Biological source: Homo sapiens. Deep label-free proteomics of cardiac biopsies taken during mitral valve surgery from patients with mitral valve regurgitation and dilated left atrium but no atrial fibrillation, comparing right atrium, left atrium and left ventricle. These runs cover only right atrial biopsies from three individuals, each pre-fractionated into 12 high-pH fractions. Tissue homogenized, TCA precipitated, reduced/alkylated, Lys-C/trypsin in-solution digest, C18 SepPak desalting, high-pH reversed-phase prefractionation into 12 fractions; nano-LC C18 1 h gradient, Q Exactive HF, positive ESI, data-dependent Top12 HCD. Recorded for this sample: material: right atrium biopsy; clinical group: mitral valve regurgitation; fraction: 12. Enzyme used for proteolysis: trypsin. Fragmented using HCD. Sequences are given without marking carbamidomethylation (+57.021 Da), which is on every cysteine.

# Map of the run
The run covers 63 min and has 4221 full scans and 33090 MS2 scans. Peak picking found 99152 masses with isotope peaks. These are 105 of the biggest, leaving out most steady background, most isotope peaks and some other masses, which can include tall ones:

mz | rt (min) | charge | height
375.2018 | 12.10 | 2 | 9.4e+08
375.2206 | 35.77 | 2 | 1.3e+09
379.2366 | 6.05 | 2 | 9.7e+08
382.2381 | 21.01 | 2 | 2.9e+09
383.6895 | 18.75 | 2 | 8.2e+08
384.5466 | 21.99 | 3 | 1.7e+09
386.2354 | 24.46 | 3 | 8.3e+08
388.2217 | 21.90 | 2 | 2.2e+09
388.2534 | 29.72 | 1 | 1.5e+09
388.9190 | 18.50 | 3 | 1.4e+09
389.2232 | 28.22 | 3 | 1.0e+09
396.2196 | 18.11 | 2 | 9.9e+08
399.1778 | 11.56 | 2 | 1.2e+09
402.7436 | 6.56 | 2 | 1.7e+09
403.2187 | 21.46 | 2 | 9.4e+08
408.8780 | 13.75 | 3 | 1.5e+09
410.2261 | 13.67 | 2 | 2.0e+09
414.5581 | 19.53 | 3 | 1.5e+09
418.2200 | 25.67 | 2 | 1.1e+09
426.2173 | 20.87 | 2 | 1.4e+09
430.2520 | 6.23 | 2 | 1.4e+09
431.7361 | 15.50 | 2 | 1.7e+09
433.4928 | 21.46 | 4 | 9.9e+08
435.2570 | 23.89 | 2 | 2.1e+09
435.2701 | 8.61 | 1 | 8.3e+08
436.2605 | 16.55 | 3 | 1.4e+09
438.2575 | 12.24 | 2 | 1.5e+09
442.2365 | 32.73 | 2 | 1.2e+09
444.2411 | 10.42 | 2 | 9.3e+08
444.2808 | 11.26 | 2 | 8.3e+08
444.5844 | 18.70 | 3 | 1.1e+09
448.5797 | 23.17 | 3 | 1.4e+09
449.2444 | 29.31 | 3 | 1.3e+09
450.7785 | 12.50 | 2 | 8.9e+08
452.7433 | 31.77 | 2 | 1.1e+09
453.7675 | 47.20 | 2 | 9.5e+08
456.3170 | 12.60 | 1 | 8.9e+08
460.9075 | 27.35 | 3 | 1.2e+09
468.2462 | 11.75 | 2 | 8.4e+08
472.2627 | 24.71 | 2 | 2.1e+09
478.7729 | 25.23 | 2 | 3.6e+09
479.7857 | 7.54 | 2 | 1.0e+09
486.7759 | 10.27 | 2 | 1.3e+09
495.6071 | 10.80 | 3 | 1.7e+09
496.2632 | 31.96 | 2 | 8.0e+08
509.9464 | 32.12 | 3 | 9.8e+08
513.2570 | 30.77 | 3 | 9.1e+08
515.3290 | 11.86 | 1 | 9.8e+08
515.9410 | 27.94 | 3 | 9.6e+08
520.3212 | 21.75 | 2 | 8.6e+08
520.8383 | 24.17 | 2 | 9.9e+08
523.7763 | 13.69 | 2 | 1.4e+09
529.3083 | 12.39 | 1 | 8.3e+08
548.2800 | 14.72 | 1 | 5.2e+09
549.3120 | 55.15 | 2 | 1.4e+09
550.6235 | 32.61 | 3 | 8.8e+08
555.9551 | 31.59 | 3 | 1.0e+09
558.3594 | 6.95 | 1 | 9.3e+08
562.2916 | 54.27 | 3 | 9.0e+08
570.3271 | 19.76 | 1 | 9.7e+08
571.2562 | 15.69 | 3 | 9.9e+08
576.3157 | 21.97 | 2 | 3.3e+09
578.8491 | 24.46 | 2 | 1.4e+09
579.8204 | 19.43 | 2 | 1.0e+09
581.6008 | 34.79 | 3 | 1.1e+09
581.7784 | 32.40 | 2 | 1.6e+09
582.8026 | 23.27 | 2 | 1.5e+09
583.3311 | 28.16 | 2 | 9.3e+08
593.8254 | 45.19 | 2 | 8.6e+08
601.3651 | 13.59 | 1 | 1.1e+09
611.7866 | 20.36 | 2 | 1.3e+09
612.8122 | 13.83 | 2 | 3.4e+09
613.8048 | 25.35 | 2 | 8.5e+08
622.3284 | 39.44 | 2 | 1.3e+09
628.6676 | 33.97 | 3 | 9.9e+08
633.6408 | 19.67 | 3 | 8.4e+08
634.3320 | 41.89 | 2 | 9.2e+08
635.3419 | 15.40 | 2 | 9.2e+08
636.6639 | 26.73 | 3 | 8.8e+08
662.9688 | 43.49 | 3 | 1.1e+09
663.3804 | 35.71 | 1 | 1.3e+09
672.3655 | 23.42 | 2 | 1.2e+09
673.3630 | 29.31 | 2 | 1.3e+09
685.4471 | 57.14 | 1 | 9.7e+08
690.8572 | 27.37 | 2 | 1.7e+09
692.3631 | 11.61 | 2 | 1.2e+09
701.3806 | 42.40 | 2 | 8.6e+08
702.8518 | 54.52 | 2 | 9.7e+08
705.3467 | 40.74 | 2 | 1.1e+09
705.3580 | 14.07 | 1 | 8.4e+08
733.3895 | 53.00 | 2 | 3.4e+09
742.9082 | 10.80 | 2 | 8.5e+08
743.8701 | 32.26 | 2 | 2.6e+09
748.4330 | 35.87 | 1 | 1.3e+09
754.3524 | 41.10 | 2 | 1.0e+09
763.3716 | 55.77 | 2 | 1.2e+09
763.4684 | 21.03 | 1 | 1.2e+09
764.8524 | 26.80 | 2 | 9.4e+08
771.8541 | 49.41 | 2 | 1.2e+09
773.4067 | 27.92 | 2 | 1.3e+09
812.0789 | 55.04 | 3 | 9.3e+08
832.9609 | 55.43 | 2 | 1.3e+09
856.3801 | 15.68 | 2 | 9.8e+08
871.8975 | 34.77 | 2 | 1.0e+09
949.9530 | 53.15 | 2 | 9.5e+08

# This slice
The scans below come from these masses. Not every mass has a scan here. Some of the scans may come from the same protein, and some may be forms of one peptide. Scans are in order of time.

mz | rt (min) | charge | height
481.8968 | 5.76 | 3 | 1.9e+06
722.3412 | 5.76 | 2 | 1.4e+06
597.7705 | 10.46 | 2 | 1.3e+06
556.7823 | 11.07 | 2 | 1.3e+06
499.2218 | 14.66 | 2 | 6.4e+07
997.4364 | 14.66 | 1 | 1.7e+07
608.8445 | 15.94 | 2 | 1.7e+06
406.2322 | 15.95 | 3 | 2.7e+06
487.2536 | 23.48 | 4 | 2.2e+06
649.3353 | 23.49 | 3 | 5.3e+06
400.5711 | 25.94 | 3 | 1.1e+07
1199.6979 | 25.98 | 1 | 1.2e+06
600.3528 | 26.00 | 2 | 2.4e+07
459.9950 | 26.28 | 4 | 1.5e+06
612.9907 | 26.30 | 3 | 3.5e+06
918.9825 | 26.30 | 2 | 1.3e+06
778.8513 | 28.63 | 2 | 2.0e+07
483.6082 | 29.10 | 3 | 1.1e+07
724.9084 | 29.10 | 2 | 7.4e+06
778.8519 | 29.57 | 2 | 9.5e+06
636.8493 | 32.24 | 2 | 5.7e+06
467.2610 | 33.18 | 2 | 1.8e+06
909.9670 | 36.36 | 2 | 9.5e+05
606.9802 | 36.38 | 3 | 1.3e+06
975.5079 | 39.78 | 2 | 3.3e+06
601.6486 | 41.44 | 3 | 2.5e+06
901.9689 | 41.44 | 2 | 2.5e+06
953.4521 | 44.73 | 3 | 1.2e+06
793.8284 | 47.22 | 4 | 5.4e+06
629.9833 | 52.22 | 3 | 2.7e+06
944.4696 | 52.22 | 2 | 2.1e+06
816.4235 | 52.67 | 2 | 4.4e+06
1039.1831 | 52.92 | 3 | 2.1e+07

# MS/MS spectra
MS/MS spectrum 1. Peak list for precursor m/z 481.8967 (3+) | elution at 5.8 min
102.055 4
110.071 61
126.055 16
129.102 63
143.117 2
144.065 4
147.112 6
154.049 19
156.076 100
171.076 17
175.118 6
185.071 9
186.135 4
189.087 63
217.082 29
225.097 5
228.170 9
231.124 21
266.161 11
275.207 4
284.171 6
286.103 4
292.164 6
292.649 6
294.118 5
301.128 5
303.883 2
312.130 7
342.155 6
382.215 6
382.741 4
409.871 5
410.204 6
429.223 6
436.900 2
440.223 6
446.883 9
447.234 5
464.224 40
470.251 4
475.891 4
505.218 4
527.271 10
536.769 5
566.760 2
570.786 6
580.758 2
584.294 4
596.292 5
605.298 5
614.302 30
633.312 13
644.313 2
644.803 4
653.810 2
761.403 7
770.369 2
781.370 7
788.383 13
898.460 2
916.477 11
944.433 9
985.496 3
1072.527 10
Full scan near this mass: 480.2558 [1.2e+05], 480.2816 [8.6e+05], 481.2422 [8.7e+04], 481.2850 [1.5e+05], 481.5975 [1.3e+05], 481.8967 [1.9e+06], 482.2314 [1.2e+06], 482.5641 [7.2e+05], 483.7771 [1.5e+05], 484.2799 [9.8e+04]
Peak assignments: y1 156.076 | y2 284.171 | y3 447.234 | y4 584.294 | y4^2+ 292.649 | y6 788.383 | y7 916.477 | y8^2+ 527.271 | y9^2+ 570.786 | y10^2+ 614.302 | y10^3+ 409.871 | b2 217.082 | b10^2+ 580.758 | b11^2+ 644.803 | y2-18 266.161 | y3-18 429.223 | y10-18^2+ 605.298 | b3-18 286.103 | a2 189.087 | precursor-18^3+ 475.891 | int SH 225.097 | int YK 292.164 | int SSH-18 294.118 | int HY 301.128 | int SSH 312.130 | int GFH 342.155 | int SSHK 440.223 | int HKGF 470.251 | int GFHY 505.218 | imm(E) 102.055 | imm(H) 110.071 | y10^3+ isotope 410.204
First choice: SESSHKGFHYKH - 99%
From: Coiled-coil domain-containing protein 50 (CCDC50, Q8IVM0)

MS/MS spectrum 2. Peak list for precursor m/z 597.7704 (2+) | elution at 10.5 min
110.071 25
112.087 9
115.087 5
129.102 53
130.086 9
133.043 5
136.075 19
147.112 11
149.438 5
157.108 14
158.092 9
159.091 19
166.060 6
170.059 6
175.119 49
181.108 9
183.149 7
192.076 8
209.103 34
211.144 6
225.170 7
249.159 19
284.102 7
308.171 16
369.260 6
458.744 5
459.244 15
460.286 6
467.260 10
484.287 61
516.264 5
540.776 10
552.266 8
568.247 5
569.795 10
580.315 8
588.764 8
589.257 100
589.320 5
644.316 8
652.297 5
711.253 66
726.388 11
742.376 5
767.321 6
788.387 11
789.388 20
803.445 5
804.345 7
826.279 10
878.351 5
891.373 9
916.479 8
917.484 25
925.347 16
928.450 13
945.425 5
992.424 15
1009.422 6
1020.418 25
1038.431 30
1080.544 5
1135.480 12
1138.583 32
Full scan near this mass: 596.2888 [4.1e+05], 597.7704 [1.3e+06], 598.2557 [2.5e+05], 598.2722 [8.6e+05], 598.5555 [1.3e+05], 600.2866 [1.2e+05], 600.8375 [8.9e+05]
Peak assignments: y1 175.119 | y5 711.253 | y6 826.279 | y7 925.347 | y8 1038.431 | b3 369.260 | b4 484.287 | b5 644.316 | b6 804.345 | b7 891.373 | b8 1020.418 | y1-18 157.108 | y1-17 158.092 | b4-17 467.260 | a8 992.424 | precursor-18^2+ 588.764 | precursor-17^2+ 589.257 | imm(R-17) 112.087 | imm(C(cam)) 133.043
First choice: RLVDCCSER - 99%
From: MAP kinase-activating death domain protein (MADD, Q8WXG6)

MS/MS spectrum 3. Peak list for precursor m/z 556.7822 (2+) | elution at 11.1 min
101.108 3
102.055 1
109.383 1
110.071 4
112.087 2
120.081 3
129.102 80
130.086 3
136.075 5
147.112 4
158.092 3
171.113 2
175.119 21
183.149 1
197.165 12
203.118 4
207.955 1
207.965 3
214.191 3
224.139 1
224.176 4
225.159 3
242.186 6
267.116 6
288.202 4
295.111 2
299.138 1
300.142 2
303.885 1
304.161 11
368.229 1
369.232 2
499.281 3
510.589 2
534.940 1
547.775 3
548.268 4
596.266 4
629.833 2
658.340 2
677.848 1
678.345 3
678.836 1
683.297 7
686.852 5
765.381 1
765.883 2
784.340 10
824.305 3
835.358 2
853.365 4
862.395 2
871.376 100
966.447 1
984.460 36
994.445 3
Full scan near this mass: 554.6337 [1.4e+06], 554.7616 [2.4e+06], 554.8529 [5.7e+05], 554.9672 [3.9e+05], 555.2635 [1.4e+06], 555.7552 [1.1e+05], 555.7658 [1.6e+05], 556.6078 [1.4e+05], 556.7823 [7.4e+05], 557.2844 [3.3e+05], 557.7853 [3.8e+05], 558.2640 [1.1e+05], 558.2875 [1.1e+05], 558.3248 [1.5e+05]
Peak assignments: y1 175.119 | y2 304.161 | y4 596.266 | y5 683.297 | y6 784.340 | y7 871.376 | y8 984.460 | b2 242.186 | y1-17 158.092 | y7-18 853.365 | y8-18 966.447 | b2-18 224.176 | b2-17 225.159 | b5-18 499.281 | a1 101.108 | a2 214.191 | precursor-18^2+ 547.775 | precursor-17^2+ 548.268 | imm(E) 102.055 | imm(R-17) 112.087 | imm(Y) 136.075
First choice: KISTSYEER - 99%
From: WD repeat-containing protein 7 (WDR7, Q9Y4E6)

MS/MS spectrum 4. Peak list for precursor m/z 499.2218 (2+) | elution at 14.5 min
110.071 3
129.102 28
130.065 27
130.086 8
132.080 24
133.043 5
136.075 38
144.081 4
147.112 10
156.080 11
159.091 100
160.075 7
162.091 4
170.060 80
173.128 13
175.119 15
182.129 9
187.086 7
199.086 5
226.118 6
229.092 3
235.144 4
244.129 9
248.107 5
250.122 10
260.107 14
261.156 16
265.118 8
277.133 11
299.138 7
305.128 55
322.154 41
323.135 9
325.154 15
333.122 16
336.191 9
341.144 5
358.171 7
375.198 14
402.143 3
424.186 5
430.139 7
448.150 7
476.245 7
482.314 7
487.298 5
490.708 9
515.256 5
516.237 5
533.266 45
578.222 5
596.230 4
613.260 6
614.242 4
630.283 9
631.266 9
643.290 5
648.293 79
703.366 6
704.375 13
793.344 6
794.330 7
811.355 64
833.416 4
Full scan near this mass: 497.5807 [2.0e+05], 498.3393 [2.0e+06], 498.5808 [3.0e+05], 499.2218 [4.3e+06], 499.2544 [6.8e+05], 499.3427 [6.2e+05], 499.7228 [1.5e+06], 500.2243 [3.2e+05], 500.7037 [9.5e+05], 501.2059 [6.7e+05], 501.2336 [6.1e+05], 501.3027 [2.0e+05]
Peak assignments: y1 147.112 | y2 261.156 | y3 375.198 | y4 476.245 | y5 533.266 | y6 648.293 | y7 811.355 | y1-18 129.102 | y1-17 130.086 | y2-17 244.129 | y3-17 358.171 | y5-18 515.256 | y5-17 516.237 | y6-18 630.283 | y6-17 631.266 | y7-18 793.344 | y7-17 794.330 | b3-17 448.150 | a2 322.154 | precursor-17^2+ 490.708 | int NN 229.092 | imm(Y) 136.075 | imm(W) 159.091
First choice: WYN[+0.9840]GTNNK - 99%
From: Aspartate aminotransferase, cytoplasmic (GOT1, P17174)

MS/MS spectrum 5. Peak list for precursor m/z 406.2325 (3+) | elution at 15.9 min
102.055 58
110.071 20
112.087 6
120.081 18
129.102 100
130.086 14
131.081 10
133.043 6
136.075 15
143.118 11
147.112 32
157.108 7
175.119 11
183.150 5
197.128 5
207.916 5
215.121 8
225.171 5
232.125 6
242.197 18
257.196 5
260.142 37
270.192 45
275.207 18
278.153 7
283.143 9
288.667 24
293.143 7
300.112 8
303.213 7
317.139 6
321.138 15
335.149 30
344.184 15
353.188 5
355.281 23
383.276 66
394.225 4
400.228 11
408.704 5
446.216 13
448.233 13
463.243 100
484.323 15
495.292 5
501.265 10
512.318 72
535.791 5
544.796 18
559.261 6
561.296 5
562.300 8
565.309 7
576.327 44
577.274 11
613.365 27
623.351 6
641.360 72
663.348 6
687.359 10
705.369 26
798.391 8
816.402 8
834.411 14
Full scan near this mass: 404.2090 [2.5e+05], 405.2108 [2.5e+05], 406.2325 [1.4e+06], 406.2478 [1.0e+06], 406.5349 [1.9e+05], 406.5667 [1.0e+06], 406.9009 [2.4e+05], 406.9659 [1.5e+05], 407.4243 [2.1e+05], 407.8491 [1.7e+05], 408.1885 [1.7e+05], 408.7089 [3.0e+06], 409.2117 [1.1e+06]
Peak assignments: y1 147.112 | y2 303.213 | y3 463.243 | y3^2+ 232.125 | y4 576.327 | y4^2+ 288.667 | y5 705.369 | y5^2+ 353.188 | y6 834.411 | b2 270.192 | b3 383.276 | b4 512.318 | b5 641.360 | b8^2+ 535.791 | y1-18 129.102 | y1-17 130.086 | y3-17 446.216 | y5-18 687.359 | y5-18^2+ 344.184 | y6-18 816.402 | y6-18^2+ 408.704 | b4-17 495.292 | b5-18 623.351 | a2 242.197 | a3 355.281 | a4 484.323 | a5 613.365 | precursor-18^3+ 400.228 | int CR 317.139 | int EICR 559.261 | imm(E) 102.055 | imm(R-17) 112.087 | imm(C(cam)) 133.043
First choice: RIIEEICRK - 99%
From: E3 ubiquitin-protein ligase UBR3 (UBR3, Q6ZT12)

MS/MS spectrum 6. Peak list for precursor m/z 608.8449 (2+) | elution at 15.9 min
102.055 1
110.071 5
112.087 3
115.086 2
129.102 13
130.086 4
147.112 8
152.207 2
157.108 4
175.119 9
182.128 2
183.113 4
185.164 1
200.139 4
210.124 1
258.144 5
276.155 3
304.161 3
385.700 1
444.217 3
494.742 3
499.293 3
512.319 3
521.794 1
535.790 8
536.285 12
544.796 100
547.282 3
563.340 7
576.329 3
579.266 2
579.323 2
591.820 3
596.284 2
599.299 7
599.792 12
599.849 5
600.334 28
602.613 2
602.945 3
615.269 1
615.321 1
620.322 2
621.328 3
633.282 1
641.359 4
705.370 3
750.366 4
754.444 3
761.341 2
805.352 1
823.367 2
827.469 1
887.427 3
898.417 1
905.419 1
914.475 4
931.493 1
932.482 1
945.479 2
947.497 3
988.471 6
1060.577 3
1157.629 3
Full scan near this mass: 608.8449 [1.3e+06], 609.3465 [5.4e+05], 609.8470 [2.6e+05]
The same neutral mass as scan 5, in a different charge state and at about the same time. Recurring here: scan 5's b4, b5, b8^2+, y1, y4 and y5.
Peak assignments: y1 147.112 | y4 576.329 | y5 705.370 | y7 947.497 | y8 1060.577 | b4 512.319 | b5 641.359 | b6 754.444 | b7 914.475 | b8^2+ 535.790 | y1-18 129.102 | y1-17 130.086 | y8-18^2+ 521.794 | precursor-17^2+ 600.334 | imm(E) 102.055 | imm(R-17) 112.087
First choice: RIIEEICRK - 99%
From: E3 ubiquitin-protein ligase UBR3 (UBR3, Q6ZT12)

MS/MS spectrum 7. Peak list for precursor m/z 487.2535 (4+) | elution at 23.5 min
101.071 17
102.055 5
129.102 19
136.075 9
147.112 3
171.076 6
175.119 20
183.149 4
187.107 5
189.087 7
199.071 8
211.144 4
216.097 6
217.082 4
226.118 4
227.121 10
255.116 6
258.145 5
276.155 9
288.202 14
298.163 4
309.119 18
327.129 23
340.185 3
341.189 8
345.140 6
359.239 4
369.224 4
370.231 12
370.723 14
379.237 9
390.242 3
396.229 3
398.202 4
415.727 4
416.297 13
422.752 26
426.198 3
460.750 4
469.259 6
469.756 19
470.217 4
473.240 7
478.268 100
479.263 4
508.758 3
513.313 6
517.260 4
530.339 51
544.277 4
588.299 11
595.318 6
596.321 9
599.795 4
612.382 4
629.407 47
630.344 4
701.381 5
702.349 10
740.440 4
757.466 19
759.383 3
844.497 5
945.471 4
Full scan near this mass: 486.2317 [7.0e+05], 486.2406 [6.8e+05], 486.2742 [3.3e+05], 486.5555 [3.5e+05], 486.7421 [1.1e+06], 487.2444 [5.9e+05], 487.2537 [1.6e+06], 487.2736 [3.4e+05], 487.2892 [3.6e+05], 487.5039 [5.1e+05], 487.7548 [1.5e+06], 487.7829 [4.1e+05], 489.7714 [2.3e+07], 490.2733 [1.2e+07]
Peak assignments: y1 175.119 | y2 288.202 | y3 359.239 | y6 702.349 | y7^2+ 415.727 | y8 945.471 | y8^2+ 473.240 | y9^2+ 508.758 | y10^2+ 544.277 | b5 517.260 | b6 630.344 | y11-17^2+ 599.795 | imm(Q) 101.071
First choice: SKVSDLTQAAN[+0.9840]KNNDALR - 90%
From: Desmin (DES, P17661)

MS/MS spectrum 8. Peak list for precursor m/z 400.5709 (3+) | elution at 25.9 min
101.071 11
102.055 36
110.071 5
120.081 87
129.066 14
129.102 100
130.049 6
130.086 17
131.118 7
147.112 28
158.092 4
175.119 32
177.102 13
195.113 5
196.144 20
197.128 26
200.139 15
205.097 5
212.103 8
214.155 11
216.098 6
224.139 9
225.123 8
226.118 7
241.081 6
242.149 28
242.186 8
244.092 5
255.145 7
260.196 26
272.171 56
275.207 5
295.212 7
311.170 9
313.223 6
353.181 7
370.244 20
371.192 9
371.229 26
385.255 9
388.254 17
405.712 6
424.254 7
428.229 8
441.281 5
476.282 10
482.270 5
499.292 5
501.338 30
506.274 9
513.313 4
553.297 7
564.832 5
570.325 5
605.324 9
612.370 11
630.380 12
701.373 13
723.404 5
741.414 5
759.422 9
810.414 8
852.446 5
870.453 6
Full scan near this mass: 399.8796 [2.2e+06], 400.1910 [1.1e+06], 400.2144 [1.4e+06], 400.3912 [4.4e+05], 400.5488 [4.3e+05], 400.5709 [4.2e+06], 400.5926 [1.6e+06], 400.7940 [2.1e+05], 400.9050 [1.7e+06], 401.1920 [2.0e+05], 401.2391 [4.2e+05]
Peak assignments: y1 147.112 | y2 260.196 | y3 388.254 | y4 501.338 | y5 630.380 | y6 759.422 | y9^2+ 564.832 | b2 200.139 | b3 313.223 | b4 441.281 | b5 570.325 | y1-18 129.102 | y1-17 130.086 | y2-18 242.186 | y3-18 370.244 | y3-17 371.229 | y5-18 612.370 | y6-18 741.414 | y7-17 870.453 | b3-18 295.212 | b4-17 424.254 | b5-17 553.297 | int LQE-18 353.181 | int LQE 371.192 | imm(Q) 101.071 | imm(E) 102.055
First choice: AKLQEEIQLK - 99%
From: Desmin (DES, P17661)

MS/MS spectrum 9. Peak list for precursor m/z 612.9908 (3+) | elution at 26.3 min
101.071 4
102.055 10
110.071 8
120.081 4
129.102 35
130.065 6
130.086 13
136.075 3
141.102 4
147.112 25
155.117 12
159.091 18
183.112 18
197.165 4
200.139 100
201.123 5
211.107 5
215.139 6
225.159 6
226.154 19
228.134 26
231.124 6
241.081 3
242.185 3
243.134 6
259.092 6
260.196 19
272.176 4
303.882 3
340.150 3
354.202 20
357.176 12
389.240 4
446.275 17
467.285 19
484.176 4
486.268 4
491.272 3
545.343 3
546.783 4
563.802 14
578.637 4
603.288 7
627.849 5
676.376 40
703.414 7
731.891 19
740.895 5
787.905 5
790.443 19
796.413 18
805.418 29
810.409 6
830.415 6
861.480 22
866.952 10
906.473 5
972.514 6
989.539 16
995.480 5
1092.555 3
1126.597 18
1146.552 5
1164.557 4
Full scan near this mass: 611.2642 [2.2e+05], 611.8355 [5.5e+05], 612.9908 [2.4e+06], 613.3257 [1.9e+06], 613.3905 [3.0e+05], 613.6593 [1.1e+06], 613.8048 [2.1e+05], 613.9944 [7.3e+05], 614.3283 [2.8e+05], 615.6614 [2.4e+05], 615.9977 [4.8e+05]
Peak assignments: y1 147.112 | y2 260.196 | y3 446.275 | y4 545.343 | y6 703.414 | y7 790.443 | y8 861.480 | y9 989.539 | y10 1126.597 | y10^2+ 563.802 | y11^2+ 627.849 | y12^2+ 676.376 | y13^2+ 740.895 | y14^2+ 805.418 | b2 228.134 | b3 357.176 | y1-18 129.102 | y1-17 130.086 | y2-18 242.185 | y9-17 972.514 | y9-18^2+ 486.268 | y13-18^2+ 731.891 | y14-18^2+ 796.413 | b2-17 211.107 | b3-17 340.150 | b7-18 830.415 | a2 200.139 | int TV-18 183.112 | int TV 201.123 | int LE-28 215.139 | int PK 226.154 | int EE-18 241.081 | int LE 243.134 | int EE 259.092 | int PKHQ 491.272 | imm(Q) 101.071 | imm(E) 102.055 | imm(H) 110.071 | imm(W) 159.091
First choice: NLEEPKHQASGTVWLK - 99%
From: Integrin alpha-7 (ITGA7, Q13683)

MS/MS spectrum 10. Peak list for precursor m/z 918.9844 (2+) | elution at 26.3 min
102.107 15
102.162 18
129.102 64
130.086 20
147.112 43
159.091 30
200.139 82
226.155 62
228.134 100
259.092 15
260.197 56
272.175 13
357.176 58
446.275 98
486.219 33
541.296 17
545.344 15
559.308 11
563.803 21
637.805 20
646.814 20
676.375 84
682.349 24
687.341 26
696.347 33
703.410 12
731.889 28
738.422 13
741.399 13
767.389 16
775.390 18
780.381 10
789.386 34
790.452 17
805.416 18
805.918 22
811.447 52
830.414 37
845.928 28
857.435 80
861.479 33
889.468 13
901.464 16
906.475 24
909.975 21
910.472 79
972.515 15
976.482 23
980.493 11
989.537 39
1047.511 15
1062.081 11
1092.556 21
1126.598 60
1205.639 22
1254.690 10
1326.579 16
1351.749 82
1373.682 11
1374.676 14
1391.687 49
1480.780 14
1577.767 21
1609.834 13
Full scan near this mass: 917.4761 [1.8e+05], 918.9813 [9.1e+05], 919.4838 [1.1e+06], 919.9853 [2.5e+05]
Same neutral mass as scan 9, at another charge and at about the same time. Shared peaks include that scan's y4, y6, y8, y9, y10, y10^2+, y12^2+ and y14^2+.
Peak assignments: y1 147.112 | y2 260.197 | y3 446.275 | y4 545.344 | y6 703.410 | y8 861.479 | y9 989.537 | y10 1126.598 | y10^2+ 563.803 | y11 1254.690 | y12 1351.749 | y12^2+ 676.375 | y13 1480.780 | y14 1609.834 | y14^2+ 805.416 | b2 228.134 | b3 357.176 | b4 486.219 | b8 976.482 | b9 1047.511 | b12^2+ 646.814 | b13 1391.687 | b13^2+ 696.347 | b14 1577.767 | b14^2+ 789.386 | b15^2+ 845.928 | y1-18 129.102 | y1-17 130.086 | y9-17 972.515 | y13-18^2+ 731.889 | b7-18 830.414 | b12-18^2+ 637.805 | b13-18 1373.682 | b13-18^2+ 687.341 | b14-18^2+ 780.381 | a2 200.139 | precursor-18^2+ 909.975 | precursor-17^2+ 910.472 | int PK 226.155 | int EE 259.092 | imm(W) 159.091 | y14^2+ isotope 805.918 | b13-18 isotope 1374.676
First choice: NLEEPKHQASGTVWLK - 99%
From: Integrin alpha-7 (ITGA7, Q13683)

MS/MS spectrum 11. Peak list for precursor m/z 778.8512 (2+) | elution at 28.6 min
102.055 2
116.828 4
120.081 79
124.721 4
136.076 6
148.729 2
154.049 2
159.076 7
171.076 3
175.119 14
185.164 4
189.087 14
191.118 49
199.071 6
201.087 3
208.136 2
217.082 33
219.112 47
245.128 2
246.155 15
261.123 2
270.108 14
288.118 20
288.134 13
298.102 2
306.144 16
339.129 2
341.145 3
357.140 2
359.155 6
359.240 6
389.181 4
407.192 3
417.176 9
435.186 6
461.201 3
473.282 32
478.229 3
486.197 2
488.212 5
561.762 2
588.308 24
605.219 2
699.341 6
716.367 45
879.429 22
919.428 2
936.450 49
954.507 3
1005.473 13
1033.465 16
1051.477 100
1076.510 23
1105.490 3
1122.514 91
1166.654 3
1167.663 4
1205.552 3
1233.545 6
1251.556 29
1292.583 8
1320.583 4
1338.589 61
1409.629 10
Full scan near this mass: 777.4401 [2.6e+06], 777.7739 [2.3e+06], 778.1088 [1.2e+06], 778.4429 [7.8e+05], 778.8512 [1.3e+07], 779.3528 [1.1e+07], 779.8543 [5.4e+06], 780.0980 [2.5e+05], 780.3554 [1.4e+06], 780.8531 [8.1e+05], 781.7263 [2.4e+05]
Peak assignments: y1 175.119 | y2 246.155 | y3 359.240 | y4 473.282 | y5 588.308 | y6 716.367 | y7 879.429 | y8 936.450 | y9 1051.477 | y10 1122.514 | y10^2+ 561.762 | y11 1251.556 | y12 1338.589 | y13 1409.629 | b2 219.112 | b3 306.144 | b4 435.186 | y6-17 699.341 | y8-17 919.428 | y9-18 1033.465 | y10-17 1105.490 | y11-18 1233.545 | y12-18 1320.583 | b3-18 288.134 | b4-18 417.176 | b5-18 488.212 | a2 191.118 | a4 407.192 | int AS 159.076 | int SE-28 189.087 | int SE-18 199.071 | int EA 201.087 | int SE 217.082 | int ASE-18 270.108 | int ASE 288.118 | int ASEA 359.155 | imm(E) 102.055 | imm(F) 120.081 | imm(Y) 136.076
First choice: FASEAS[+27.9949]GYQDNIAR - 90%
From: Desmin (DES, P17661)

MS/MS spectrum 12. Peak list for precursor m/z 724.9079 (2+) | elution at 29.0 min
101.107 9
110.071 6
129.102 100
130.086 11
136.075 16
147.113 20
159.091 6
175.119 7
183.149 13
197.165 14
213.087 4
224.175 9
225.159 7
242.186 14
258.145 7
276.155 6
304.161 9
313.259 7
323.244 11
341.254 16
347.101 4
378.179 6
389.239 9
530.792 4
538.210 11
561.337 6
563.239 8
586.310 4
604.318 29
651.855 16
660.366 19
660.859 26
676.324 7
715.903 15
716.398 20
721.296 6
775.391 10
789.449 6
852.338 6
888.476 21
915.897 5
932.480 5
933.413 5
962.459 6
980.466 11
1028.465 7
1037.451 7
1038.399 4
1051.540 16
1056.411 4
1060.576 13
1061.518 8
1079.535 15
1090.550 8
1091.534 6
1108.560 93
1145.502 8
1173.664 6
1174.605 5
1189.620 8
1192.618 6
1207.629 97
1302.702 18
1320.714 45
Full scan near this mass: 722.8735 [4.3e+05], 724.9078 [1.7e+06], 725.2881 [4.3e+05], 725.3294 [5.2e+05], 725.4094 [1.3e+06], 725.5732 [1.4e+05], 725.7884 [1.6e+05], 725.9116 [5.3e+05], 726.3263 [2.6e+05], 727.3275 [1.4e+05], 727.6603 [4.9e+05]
Peak assignments: y1 147.113 | y2 276.155 | y3 389.239 | y5 660.366 | y6 775.391 | y7 888.476 | y8 1051.540 | y9 1108.560 | y10 1207.629 | y10^2+ 604.318 | y11 1320.714 | y11^2+ 660.859 | b2 242.186 | b3 341.254 | b5 561.337 | b7 789.449 | b9 1060.576 | b9^2+ 530.792 | b10 1173.664 | b11 1302.702 | b11^2+ 651.855 | y1-18 129.102 | y1-17 130.086 | y2-18 258.145 | y9-18 1090.550 | y9-17 1091.534 | y10-18 1189.620 | b2-18 224.175 | b2-17 225.159 | b3-18 323.244 | a1 101.107 | a3 313.259 | precursor-18^2+ 715.903 | precursor-17^2+ 716.398 | imm(Y) 136.075
First choice: KLVGYLDRN[+0.9840]LEK - 99%
From: Prosaposin (PSAP, P07602)

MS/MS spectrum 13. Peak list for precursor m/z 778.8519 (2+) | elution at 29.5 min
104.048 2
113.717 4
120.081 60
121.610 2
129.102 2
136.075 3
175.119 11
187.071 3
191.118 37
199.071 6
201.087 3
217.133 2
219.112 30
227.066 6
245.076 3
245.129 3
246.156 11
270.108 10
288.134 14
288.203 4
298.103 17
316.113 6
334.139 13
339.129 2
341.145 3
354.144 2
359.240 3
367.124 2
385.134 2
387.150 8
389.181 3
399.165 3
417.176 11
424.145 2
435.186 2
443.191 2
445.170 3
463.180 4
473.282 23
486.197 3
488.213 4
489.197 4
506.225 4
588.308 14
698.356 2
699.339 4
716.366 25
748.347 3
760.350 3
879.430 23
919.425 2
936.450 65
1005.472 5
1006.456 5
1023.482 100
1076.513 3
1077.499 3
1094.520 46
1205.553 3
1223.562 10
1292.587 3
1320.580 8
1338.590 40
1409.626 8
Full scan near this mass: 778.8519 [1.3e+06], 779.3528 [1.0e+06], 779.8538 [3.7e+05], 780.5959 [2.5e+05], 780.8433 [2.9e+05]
Same precursor as scan 11. A modification may sit on another residue here, which would move the fragments between the two sites. Shared peaks include that scan's y3, y4, y5, y6, y7, y8, y12 and y13.
Peak assignments: y1 175.119 | y2 246.156 | y3 359.240 | y4 473.282 | y5 588.308 | y6 716.366 | y7 879.430 | y8 936.450 | y9 1023.482 | y10 1094.520 | y11 1223.562 | y12 1338.590 | y13 1409.626 | b2 219.112 | b3 334.139 | b4 463.180 | y6-18 698.356 | y6-17 699.339 | y8-17 919.425 | y9-18 1005.472 | y9-17 1006.456 | y10-18 1076.513 | y10-17 1077.499 | y11-18 1205.553 | y12-18 1320.580 | b4-18 445.170 | a2 191.118 | a4 435.186 | int AS[+27.9949] 187.071 | int EA 201.087 | int S[+27.9949]E-18 227.066 | int S[+27.9949]E 245.076 | int AS[+27.9949]E-18 298.103 | int AS[+27.9949]E 316.113 | int AS[+27.9949]EA 387.150 | imm(F) 120.081 | imm(Y) 136.075
First choice: FAS[+27.9949]EASGYQDNIAR - 90%
From: Desmin (DES, P17661)

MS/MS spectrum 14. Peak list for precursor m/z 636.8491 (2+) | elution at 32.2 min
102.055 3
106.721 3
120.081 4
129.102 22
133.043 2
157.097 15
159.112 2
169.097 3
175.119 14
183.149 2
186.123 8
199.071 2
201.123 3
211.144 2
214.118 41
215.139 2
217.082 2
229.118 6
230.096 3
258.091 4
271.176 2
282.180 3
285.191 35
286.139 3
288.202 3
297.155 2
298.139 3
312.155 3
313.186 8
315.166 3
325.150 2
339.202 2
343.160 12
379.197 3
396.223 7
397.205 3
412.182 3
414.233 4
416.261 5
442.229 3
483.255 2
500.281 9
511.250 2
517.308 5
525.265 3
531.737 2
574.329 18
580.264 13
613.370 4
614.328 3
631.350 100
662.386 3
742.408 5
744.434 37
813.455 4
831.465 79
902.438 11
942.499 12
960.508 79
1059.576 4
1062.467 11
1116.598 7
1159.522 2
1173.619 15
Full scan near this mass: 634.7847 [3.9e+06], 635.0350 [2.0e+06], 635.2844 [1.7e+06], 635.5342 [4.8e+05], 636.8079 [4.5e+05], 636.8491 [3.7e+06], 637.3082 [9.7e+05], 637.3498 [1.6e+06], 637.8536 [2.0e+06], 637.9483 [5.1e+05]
Peak assignments: y1 175.119 | y2 288.202 | y4 416.261 | y5 517.308 | y6 574.329 | y7 631.350 | y8 744.434 | y9 831.465 | y10 960.508 | y11 1059.576 | y12 1116.598 | y13 1173.619 | b2 157.097 | b3 214.118 | b4 313.186 | b5 442.229 | y2-17 271.176 | y5-17 500.281 | y7-17 614.328 | y9-18 813.455 | y10-18 942.499 | b6-18 511.250 | a2 129.102 | a3 186.123 | a4 285.191 | a5 414.233 | int Q[+0.9840]S-18 199.071 | int SL 201.123 | int Q[+0.9840]S 217.082 | int VQ[+0.9840] 229.118 | int GVQ[+0.9840] 286.139 | int SLGG 315.166 | int GGVQ[+0.9840] 343.160
First choice: VGGVQ[+0.9840]SLGGTGALR - 99%
From: Aspartate aminotransferase, cytoplasmic (GOT1, P17174)

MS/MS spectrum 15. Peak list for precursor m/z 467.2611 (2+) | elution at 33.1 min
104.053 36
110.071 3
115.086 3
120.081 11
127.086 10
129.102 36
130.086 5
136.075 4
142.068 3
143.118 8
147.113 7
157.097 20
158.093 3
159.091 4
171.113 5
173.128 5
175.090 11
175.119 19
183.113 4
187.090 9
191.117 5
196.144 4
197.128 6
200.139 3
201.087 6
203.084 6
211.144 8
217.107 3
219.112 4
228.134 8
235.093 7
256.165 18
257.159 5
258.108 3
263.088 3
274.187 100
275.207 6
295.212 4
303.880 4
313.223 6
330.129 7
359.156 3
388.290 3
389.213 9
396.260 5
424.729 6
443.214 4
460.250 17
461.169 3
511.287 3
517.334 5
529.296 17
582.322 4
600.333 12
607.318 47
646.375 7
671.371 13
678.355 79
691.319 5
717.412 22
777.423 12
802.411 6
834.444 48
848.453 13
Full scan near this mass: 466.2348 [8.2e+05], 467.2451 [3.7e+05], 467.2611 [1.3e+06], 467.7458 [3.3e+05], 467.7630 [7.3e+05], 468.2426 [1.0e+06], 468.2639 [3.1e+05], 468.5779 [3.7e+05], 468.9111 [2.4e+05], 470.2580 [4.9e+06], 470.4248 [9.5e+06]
Peak assignments: y1 175.119 | y2 274.187 | y3 389.213 | y4 460.250 | y5 607.318 | y6 678.355 | y7 777.423 | y8 834.444 | b2 157.097 | b3 256.165 | y1-17 158.093 | y2-17 257.159 | a2 129.102 | int VA-28 143.118 | int VA 171.113 | int AF-28 191.117 | int AF 219.112 | int GVA 228.134 | imm(F) 120.081
First choice: VGVAFADVR - 99%
From: Fibronectin type III and SPRY domain-containing protein 2 (FSD2, A1L4K1)

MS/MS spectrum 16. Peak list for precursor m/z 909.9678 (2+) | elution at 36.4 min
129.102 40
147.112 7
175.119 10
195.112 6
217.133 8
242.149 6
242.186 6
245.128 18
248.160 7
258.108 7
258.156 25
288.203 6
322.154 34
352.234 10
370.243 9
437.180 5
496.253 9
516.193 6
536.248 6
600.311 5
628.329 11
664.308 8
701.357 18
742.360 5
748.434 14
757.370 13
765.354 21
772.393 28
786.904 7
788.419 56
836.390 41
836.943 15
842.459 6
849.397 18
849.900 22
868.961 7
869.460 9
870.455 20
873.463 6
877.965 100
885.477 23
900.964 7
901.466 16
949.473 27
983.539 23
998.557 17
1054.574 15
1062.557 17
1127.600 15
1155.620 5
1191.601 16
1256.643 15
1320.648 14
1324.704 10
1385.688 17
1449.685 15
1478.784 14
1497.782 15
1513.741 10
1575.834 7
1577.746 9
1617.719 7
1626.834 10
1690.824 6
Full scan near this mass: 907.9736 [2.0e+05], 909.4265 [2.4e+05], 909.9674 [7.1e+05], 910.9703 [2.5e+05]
Peak assignments: y1 175.119 | y2 322.154 | y3 437.180 | y4 536.248 | y5 664.308 | y6 765.354 | y7 836.390 | y8 949.473 | y9 1062.557 | y10 1191.601 | y11 1320.648 | y12 1449.685 | y13 1577.746 | y14 1690.824 | b2 242.186 | b3 370.243 | b5 628.329 | b6 757.370 | b7 870.455 | b8 983.539 | b9 1054.574 | b10 1155.620 | b13 1497.782 | y2-64 258.156 | y5-64 600.311 | y6-64 701.357 | y7-64 772.393 | y8-64 885.477 | y9-64 998.557 | y10-64 1127.600 | y11-64 1256.643 | y12-64 1385.688 | y13-64 1513.741 | y14-64 1626.834 | b3-18 352.234 | a7 842.459 | precursor-64^2+ 877.965 | precursor-18^2+ 900.964 | int QEEE 516.193
First choice: KLQEEELLATQVDM[+15.9949]R - 99%
From: Coiled-coil domain-containing protein 50 (CCDC50, Q8IVM0)

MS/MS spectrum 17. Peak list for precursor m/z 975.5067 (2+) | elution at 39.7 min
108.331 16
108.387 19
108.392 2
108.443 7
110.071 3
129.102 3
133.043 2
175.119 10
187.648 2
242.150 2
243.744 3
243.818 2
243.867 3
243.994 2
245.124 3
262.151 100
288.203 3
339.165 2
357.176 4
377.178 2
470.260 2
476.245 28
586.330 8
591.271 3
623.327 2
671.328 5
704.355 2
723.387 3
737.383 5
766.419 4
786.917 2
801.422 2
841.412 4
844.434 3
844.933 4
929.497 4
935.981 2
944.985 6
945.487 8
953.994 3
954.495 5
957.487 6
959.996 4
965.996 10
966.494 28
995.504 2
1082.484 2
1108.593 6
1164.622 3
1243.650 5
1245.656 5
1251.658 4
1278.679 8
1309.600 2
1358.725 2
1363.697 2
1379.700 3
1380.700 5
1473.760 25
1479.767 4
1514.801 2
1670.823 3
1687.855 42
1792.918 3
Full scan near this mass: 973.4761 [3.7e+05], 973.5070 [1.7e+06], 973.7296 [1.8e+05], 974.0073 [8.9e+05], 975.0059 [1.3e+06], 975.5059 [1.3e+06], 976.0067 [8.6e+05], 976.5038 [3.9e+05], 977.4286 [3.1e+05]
Peak assignments: y1 175.119 | y2 262.151 | y3 377.178 | y4 476.245 | y5 591.271 | y6 704.355 | y7 841.412 | y8 954.495 | y11 1278.679 | y13^2+ 766.419 | b6 671.328 | b9 995.504 | b10 1108.593 | b11 1245.656 | b11^2+ 623.327 | b12 1358.725 | b13 1473.760 | b13^2+ 737.383 | b14^2+ 786.917 | b15 1687.855 | b15^2+ 844.434 | y2-17 245.124 | y13-17 1514.801 | y14-17^2+ 801.422 | b15-17 1670.823 | precursor-18^2+ 965.996 | precursor-17^2+ 966.494 | imm(H) 110.071 | imm(C(cam)) 133.043 | b15^2+ isotope 844.933
First choice: GLCSPRPNILHLDVDSR at M+1 - 99%
From: Integrin alpha-7 (ITGA7, Q13683)

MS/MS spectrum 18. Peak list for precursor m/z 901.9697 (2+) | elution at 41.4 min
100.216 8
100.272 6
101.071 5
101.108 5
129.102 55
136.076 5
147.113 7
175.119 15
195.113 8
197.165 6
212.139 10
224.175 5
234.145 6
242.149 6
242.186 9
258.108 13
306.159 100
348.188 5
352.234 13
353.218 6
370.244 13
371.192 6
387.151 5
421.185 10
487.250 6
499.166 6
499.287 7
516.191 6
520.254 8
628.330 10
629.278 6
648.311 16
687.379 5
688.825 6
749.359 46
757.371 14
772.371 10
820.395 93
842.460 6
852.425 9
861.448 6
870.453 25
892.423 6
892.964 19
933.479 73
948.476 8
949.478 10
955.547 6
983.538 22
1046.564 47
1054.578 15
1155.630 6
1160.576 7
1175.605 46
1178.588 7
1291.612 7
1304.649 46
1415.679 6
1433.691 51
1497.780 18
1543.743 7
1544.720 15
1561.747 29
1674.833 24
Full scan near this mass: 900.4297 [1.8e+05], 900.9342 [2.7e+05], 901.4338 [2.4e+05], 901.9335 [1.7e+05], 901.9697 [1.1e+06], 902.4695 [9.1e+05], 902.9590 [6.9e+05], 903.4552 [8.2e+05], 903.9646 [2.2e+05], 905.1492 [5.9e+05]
Against scan 16, the neutral mass is about 16.00 Da lighter. Shared peaks include that scan's b5, b6, b7, b8, b9, b10, b13 and y1. Shifted by that mass: scan 16's y2 to 306.159, y3 to 421.185, y4 to 520.254, y5 to 648.311, y6 to 749.359.
Peak assignments: y1 175.119 | y2 306.159 | y3 421.185 | y4 520.254 | y5 648.311 | y6 749.359 | y7 820.395 | y8 933.479 | y9 1046.564 | y10 1175.605 | y11 1304.649 | y12 1433.691 | y13 1561.747 | y14 1674.833 | b2 242.186 | b3 370.244 | b4 499.287 | b5 628.330 | b6 757.371 | b7 870.453 | b8 983.538 | b9 1054.578 | b10 1155.630 | b13 1497.780 | y12-18 1415.679 | y13-18 1543.743 | y13-17 1544.720 | y13-18^2+ 772.371 | b2-18 224.175 | b3-18 352.234 | b3-17 353.218 | a1 101.108 | a7 842.460 | a8 955.547 | precursor-18^2+ 892.964 | int LQ 242.149 | int QE 258.108 | int LQE 371.192 | int QEE 387.151 | int QEEE 516.191 | imm(Q) 101.071
First choice: KLQEEELLATQVDMR - 99%
From: Coiled-coil domain-containing protein 50 (CCDC50, Q8IVM0)

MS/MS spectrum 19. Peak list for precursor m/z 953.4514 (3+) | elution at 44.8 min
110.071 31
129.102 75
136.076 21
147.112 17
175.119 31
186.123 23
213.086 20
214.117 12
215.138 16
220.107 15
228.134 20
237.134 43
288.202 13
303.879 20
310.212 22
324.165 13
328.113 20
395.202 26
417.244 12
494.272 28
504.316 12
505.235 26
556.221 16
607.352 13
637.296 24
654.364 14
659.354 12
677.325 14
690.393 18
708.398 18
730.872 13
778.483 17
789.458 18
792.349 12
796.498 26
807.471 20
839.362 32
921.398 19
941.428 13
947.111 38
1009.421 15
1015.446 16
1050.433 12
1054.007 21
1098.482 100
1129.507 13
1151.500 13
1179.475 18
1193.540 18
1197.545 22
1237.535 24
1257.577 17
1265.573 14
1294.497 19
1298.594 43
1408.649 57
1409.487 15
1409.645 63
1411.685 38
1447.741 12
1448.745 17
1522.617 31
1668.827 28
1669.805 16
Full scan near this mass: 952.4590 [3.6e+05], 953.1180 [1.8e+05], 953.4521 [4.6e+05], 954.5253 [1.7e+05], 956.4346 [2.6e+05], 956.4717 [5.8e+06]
Peak assignments: y1 175.119 | y5 677.325 | y6 792.349 | y7 921.398 | y8 1050.433 | y9 1179.475 | y10 1294.497 | y12 1522.617 | y16^2+ 1015.446 | y19^2+ 1193.540 | y20^2+ 1257.577 | b2-18 213.086 | b11-18^2+ 659.354 | precursor-18^3+ 947.111 | int KEH 395.202 | imm(H) 110.071
First choice: ETIKENIKEHLLDDEEEDEEIMR at M+1 - 99%
From: WD repeat-containing protein 7 (WDR7, Q9Y4E6)

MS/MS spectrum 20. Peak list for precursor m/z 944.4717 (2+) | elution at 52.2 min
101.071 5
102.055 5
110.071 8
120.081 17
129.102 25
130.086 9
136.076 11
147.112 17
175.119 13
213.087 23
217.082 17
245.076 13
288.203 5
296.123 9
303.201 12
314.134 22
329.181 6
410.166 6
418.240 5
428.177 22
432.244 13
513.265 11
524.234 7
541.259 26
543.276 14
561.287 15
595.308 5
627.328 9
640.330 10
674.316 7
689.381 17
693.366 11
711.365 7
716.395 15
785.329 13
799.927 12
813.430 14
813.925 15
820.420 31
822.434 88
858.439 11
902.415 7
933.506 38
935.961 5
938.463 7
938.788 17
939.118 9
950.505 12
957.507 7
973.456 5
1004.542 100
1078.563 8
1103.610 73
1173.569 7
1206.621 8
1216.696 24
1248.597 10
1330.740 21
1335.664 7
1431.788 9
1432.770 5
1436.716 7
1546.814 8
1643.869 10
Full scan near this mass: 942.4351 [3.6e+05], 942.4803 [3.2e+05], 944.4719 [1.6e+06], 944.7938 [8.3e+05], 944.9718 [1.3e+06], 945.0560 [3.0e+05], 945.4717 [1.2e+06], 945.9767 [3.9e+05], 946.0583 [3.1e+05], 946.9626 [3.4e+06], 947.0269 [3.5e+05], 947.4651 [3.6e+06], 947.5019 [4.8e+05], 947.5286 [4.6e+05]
Peak assignments: y1 147.112 | y3 303.201 | y4 432.244 | y5 561.287 | y6 689.381 | y7 820.420 | y8 933.506 | y9 1004.542 | y10 1103.610 | y11 1216.696 | y12 1330.740 | y13 1431.788 | y13^2+ 716.395 | y14 1546.814 | y15 1643.869 | y15^2+ 822.434 | b2 245.076 | b7 785.329 | y1-18 129.102 | y1-17 130.086 | y5-18 543.276 | y15-18^2+ 813.430 | y15-17^2+ 813.925 | a2 217.082 | a3 314.134 | precursor-17^2+ 935.961 | int PD 213.087 | int TNL 329.181 | int PDTN 428.177 | int PDTNL 541.259 | int PDTNLV 640.330 | imm(E) 102.055
First choice: DEPDTNLVALMKEEGVK - 99%
From: Activator of 90 kDa heat shock protein ATPase homolog 1 (AHSA1, O95433)

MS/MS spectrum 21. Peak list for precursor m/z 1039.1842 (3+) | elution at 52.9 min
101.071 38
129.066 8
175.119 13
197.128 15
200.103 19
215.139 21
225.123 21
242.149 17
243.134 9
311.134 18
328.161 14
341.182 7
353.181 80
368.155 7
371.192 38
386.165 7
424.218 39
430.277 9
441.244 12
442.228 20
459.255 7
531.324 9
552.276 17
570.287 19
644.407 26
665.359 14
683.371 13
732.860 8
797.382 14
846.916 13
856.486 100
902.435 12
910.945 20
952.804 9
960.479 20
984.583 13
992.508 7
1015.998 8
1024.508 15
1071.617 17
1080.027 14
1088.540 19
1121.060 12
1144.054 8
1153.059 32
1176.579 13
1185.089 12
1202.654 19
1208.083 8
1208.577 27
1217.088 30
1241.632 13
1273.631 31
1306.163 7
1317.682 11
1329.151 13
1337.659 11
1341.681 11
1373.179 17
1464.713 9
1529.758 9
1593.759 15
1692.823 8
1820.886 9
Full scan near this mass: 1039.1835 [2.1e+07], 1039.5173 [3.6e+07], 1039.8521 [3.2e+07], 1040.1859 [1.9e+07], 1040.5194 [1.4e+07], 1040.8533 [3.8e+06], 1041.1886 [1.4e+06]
Peak assignments: y1 175.119 | y4 430.277 | y5 531.324 | y6 644.407 | y8 856.486 | y9 984.583 | y10 1071.617 | y11 1202.654 | y12 1317.682 | y13 1464.713 | y13^2+ 732.860 | y14 1593.759 | y14^2+ 797.382 | y15 1692.823 | y15^2+ 846.916 | y16 1820.886 | y16^2+ 910.945 | y17^2+ 960.479 | y18^2+ 1024.508 | y19^2+ 1088.540 | y20^2+ 1153.059 | y21^2+ 1217.088 | y22^2+ 1273.631 | y23^2+ 1337.659 | y24^2+ 1373.179 | b2 243.134 | b3 371.192 | b4 442.228 | b5 570.287 | b6 683.371 | y14-64 1529.758 | y16-17^2+ 902.435 | y18-64^2+ 992.508 | y18-17^2+ 1015.998 | y19-17^2+ 1080.027 | y20-64^2+ 1121.060 | y20-18^2+ 1144.054 | y21-64^2+ 1185.089 | y21-18^2+ 1208.083 | y21-17^2+ 1208.577 | y22-64^2+ 1241.632 | y23-17^2+ 1329.151 | b2-18 225.123 | b3-18 353.181 | b4-18 424.218 | b5-18 552.276 | b6-18 665.359 | a2 215.139 | int QA 200.103 | int LQ 242.149 | int QAQ 328.161 | int KPD 341.182 | int QEQ-18 368.155 | int QEQ 386.165 | int LQAQ 441.244 | imm(Q) 101.071
First choice: ELQAQLQEQQVQVEM[+15.9949]DMSKPDLTAALR - 99%
From: Desmin (DES, P17661)

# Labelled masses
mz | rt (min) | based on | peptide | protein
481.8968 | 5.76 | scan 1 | SESSHKGFHYKH | CCDC50
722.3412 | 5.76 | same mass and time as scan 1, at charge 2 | SESSHKGFHYKH | CCDC50
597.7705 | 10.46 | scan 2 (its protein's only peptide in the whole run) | RLVDCCSER | MADD (rests on one peptide)
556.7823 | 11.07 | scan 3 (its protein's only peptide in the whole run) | KISTSYEER | WDR7 (rests on one peptide)
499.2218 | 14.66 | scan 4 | WYN[+0.9840]GTNNK | GOT1
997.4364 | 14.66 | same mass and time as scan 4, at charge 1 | WYN[+0.9840]GTNNK | GOT1
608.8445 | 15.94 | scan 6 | RIIEEICRK | UBR3
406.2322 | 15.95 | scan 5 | RIIEEICRK | UBR3
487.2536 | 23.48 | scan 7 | SKVSDLTQAAN[+0.9840]KNNDALR | DES
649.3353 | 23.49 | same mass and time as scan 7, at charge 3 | SKVSDLTQAAN[+0.9840]KNNDALR | DES
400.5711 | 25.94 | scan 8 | AKLQEEIQLK | DES
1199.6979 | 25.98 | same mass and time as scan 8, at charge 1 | AKLQEEIQLK | DES
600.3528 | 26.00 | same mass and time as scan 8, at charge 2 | AKLQEEIQLK | DES
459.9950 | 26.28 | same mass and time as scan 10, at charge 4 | NLEEPKHQASGTVWLK | ITGA7
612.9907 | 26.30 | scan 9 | NLEEPKHQASGTVWLK | ITGA7
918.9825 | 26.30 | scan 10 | NLEEPKHQASGTVWLK | ITGA7
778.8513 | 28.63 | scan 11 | FASEAS[+27.9949]GYQDNIAR | DES
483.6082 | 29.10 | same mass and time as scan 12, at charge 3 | KLVGYLDRN[+0.9840]LEK | PSAP
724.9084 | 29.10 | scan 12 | KLVGYLDRN[+0.9840]LEK | PSAP
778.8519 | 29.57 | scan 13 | FAS[+27.9949]EASGYQDNIAR | DES
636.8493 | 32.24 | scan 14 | VGGVQ[+0.9840]SLGGTGALR | GOT1
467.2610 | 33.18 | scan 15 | VGVAFADVR | FSD2
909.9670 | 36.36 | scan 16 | KLQEEELLATQVDM[+15.9949]R | CCDC50
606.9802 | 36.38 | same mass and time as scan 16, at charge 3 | KLQEEELLATQVDM[+15.9949]R | CCDC50
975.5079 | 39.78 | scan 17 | GLCSPRPNILHLDVDSR at M+1 | ITGA7
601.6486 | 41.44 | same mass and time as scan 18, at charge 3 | KLQEEELLATQVDMR | CCDC50
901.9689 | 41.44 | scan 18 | KLQEEELLATQVDMR | CCDC50
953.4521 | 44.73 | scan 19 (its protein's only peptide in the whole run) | ETIKENIKEHLLDDEEEDEEIMR at M+1 | WDR7 (rests on one peptide)
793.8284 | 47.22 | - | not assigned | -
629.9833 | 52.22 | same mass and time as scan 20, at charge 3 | DEPDTNLVALMKEEGVK | AHSA1
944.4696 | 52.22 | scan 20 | DEPDTNLVALMKEEGVK | AHSA1
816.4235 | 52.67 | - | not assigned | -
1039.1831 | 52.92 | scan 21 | ELQAQLQEQQVQVEM[+15.9949]DMSKPDLTAALR | DES

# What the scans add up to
- Scans 1, 16 and 18: 2 peptides of Coiled-coil domain-containing protein 50 (CCDC50, Q8IVM0). These scans cover residues 181-195 and 295-306 of its 306 residues.
- Scans 3 and 19: 2 peptides of WD repeat-containing protein 7 (WDR7, Q9Y4E6). These scans cover residues 748-770 and 1112-1120 of its 1490 residues.
- Scans 4 and 14: 2 peptides of Aspartate aminotransferase, cytoplasmic (GOT1, P17174). These scans cover residues 101-114 and 123-130 of its 413 residues.
- Scans 7, 8, 11, 13 and 21: 4 peptides of Desmin (DES, P17661). These scans cover residues 192-201, 249-275, 298-315 and 356-369 of its 470 residues.
- Scans 9, 10 and 17: 2 peptides of Integrin alpha-7 (ITGA7, Q13683). These scans cover residues 593-608 and 937-953 of its 1181 residues.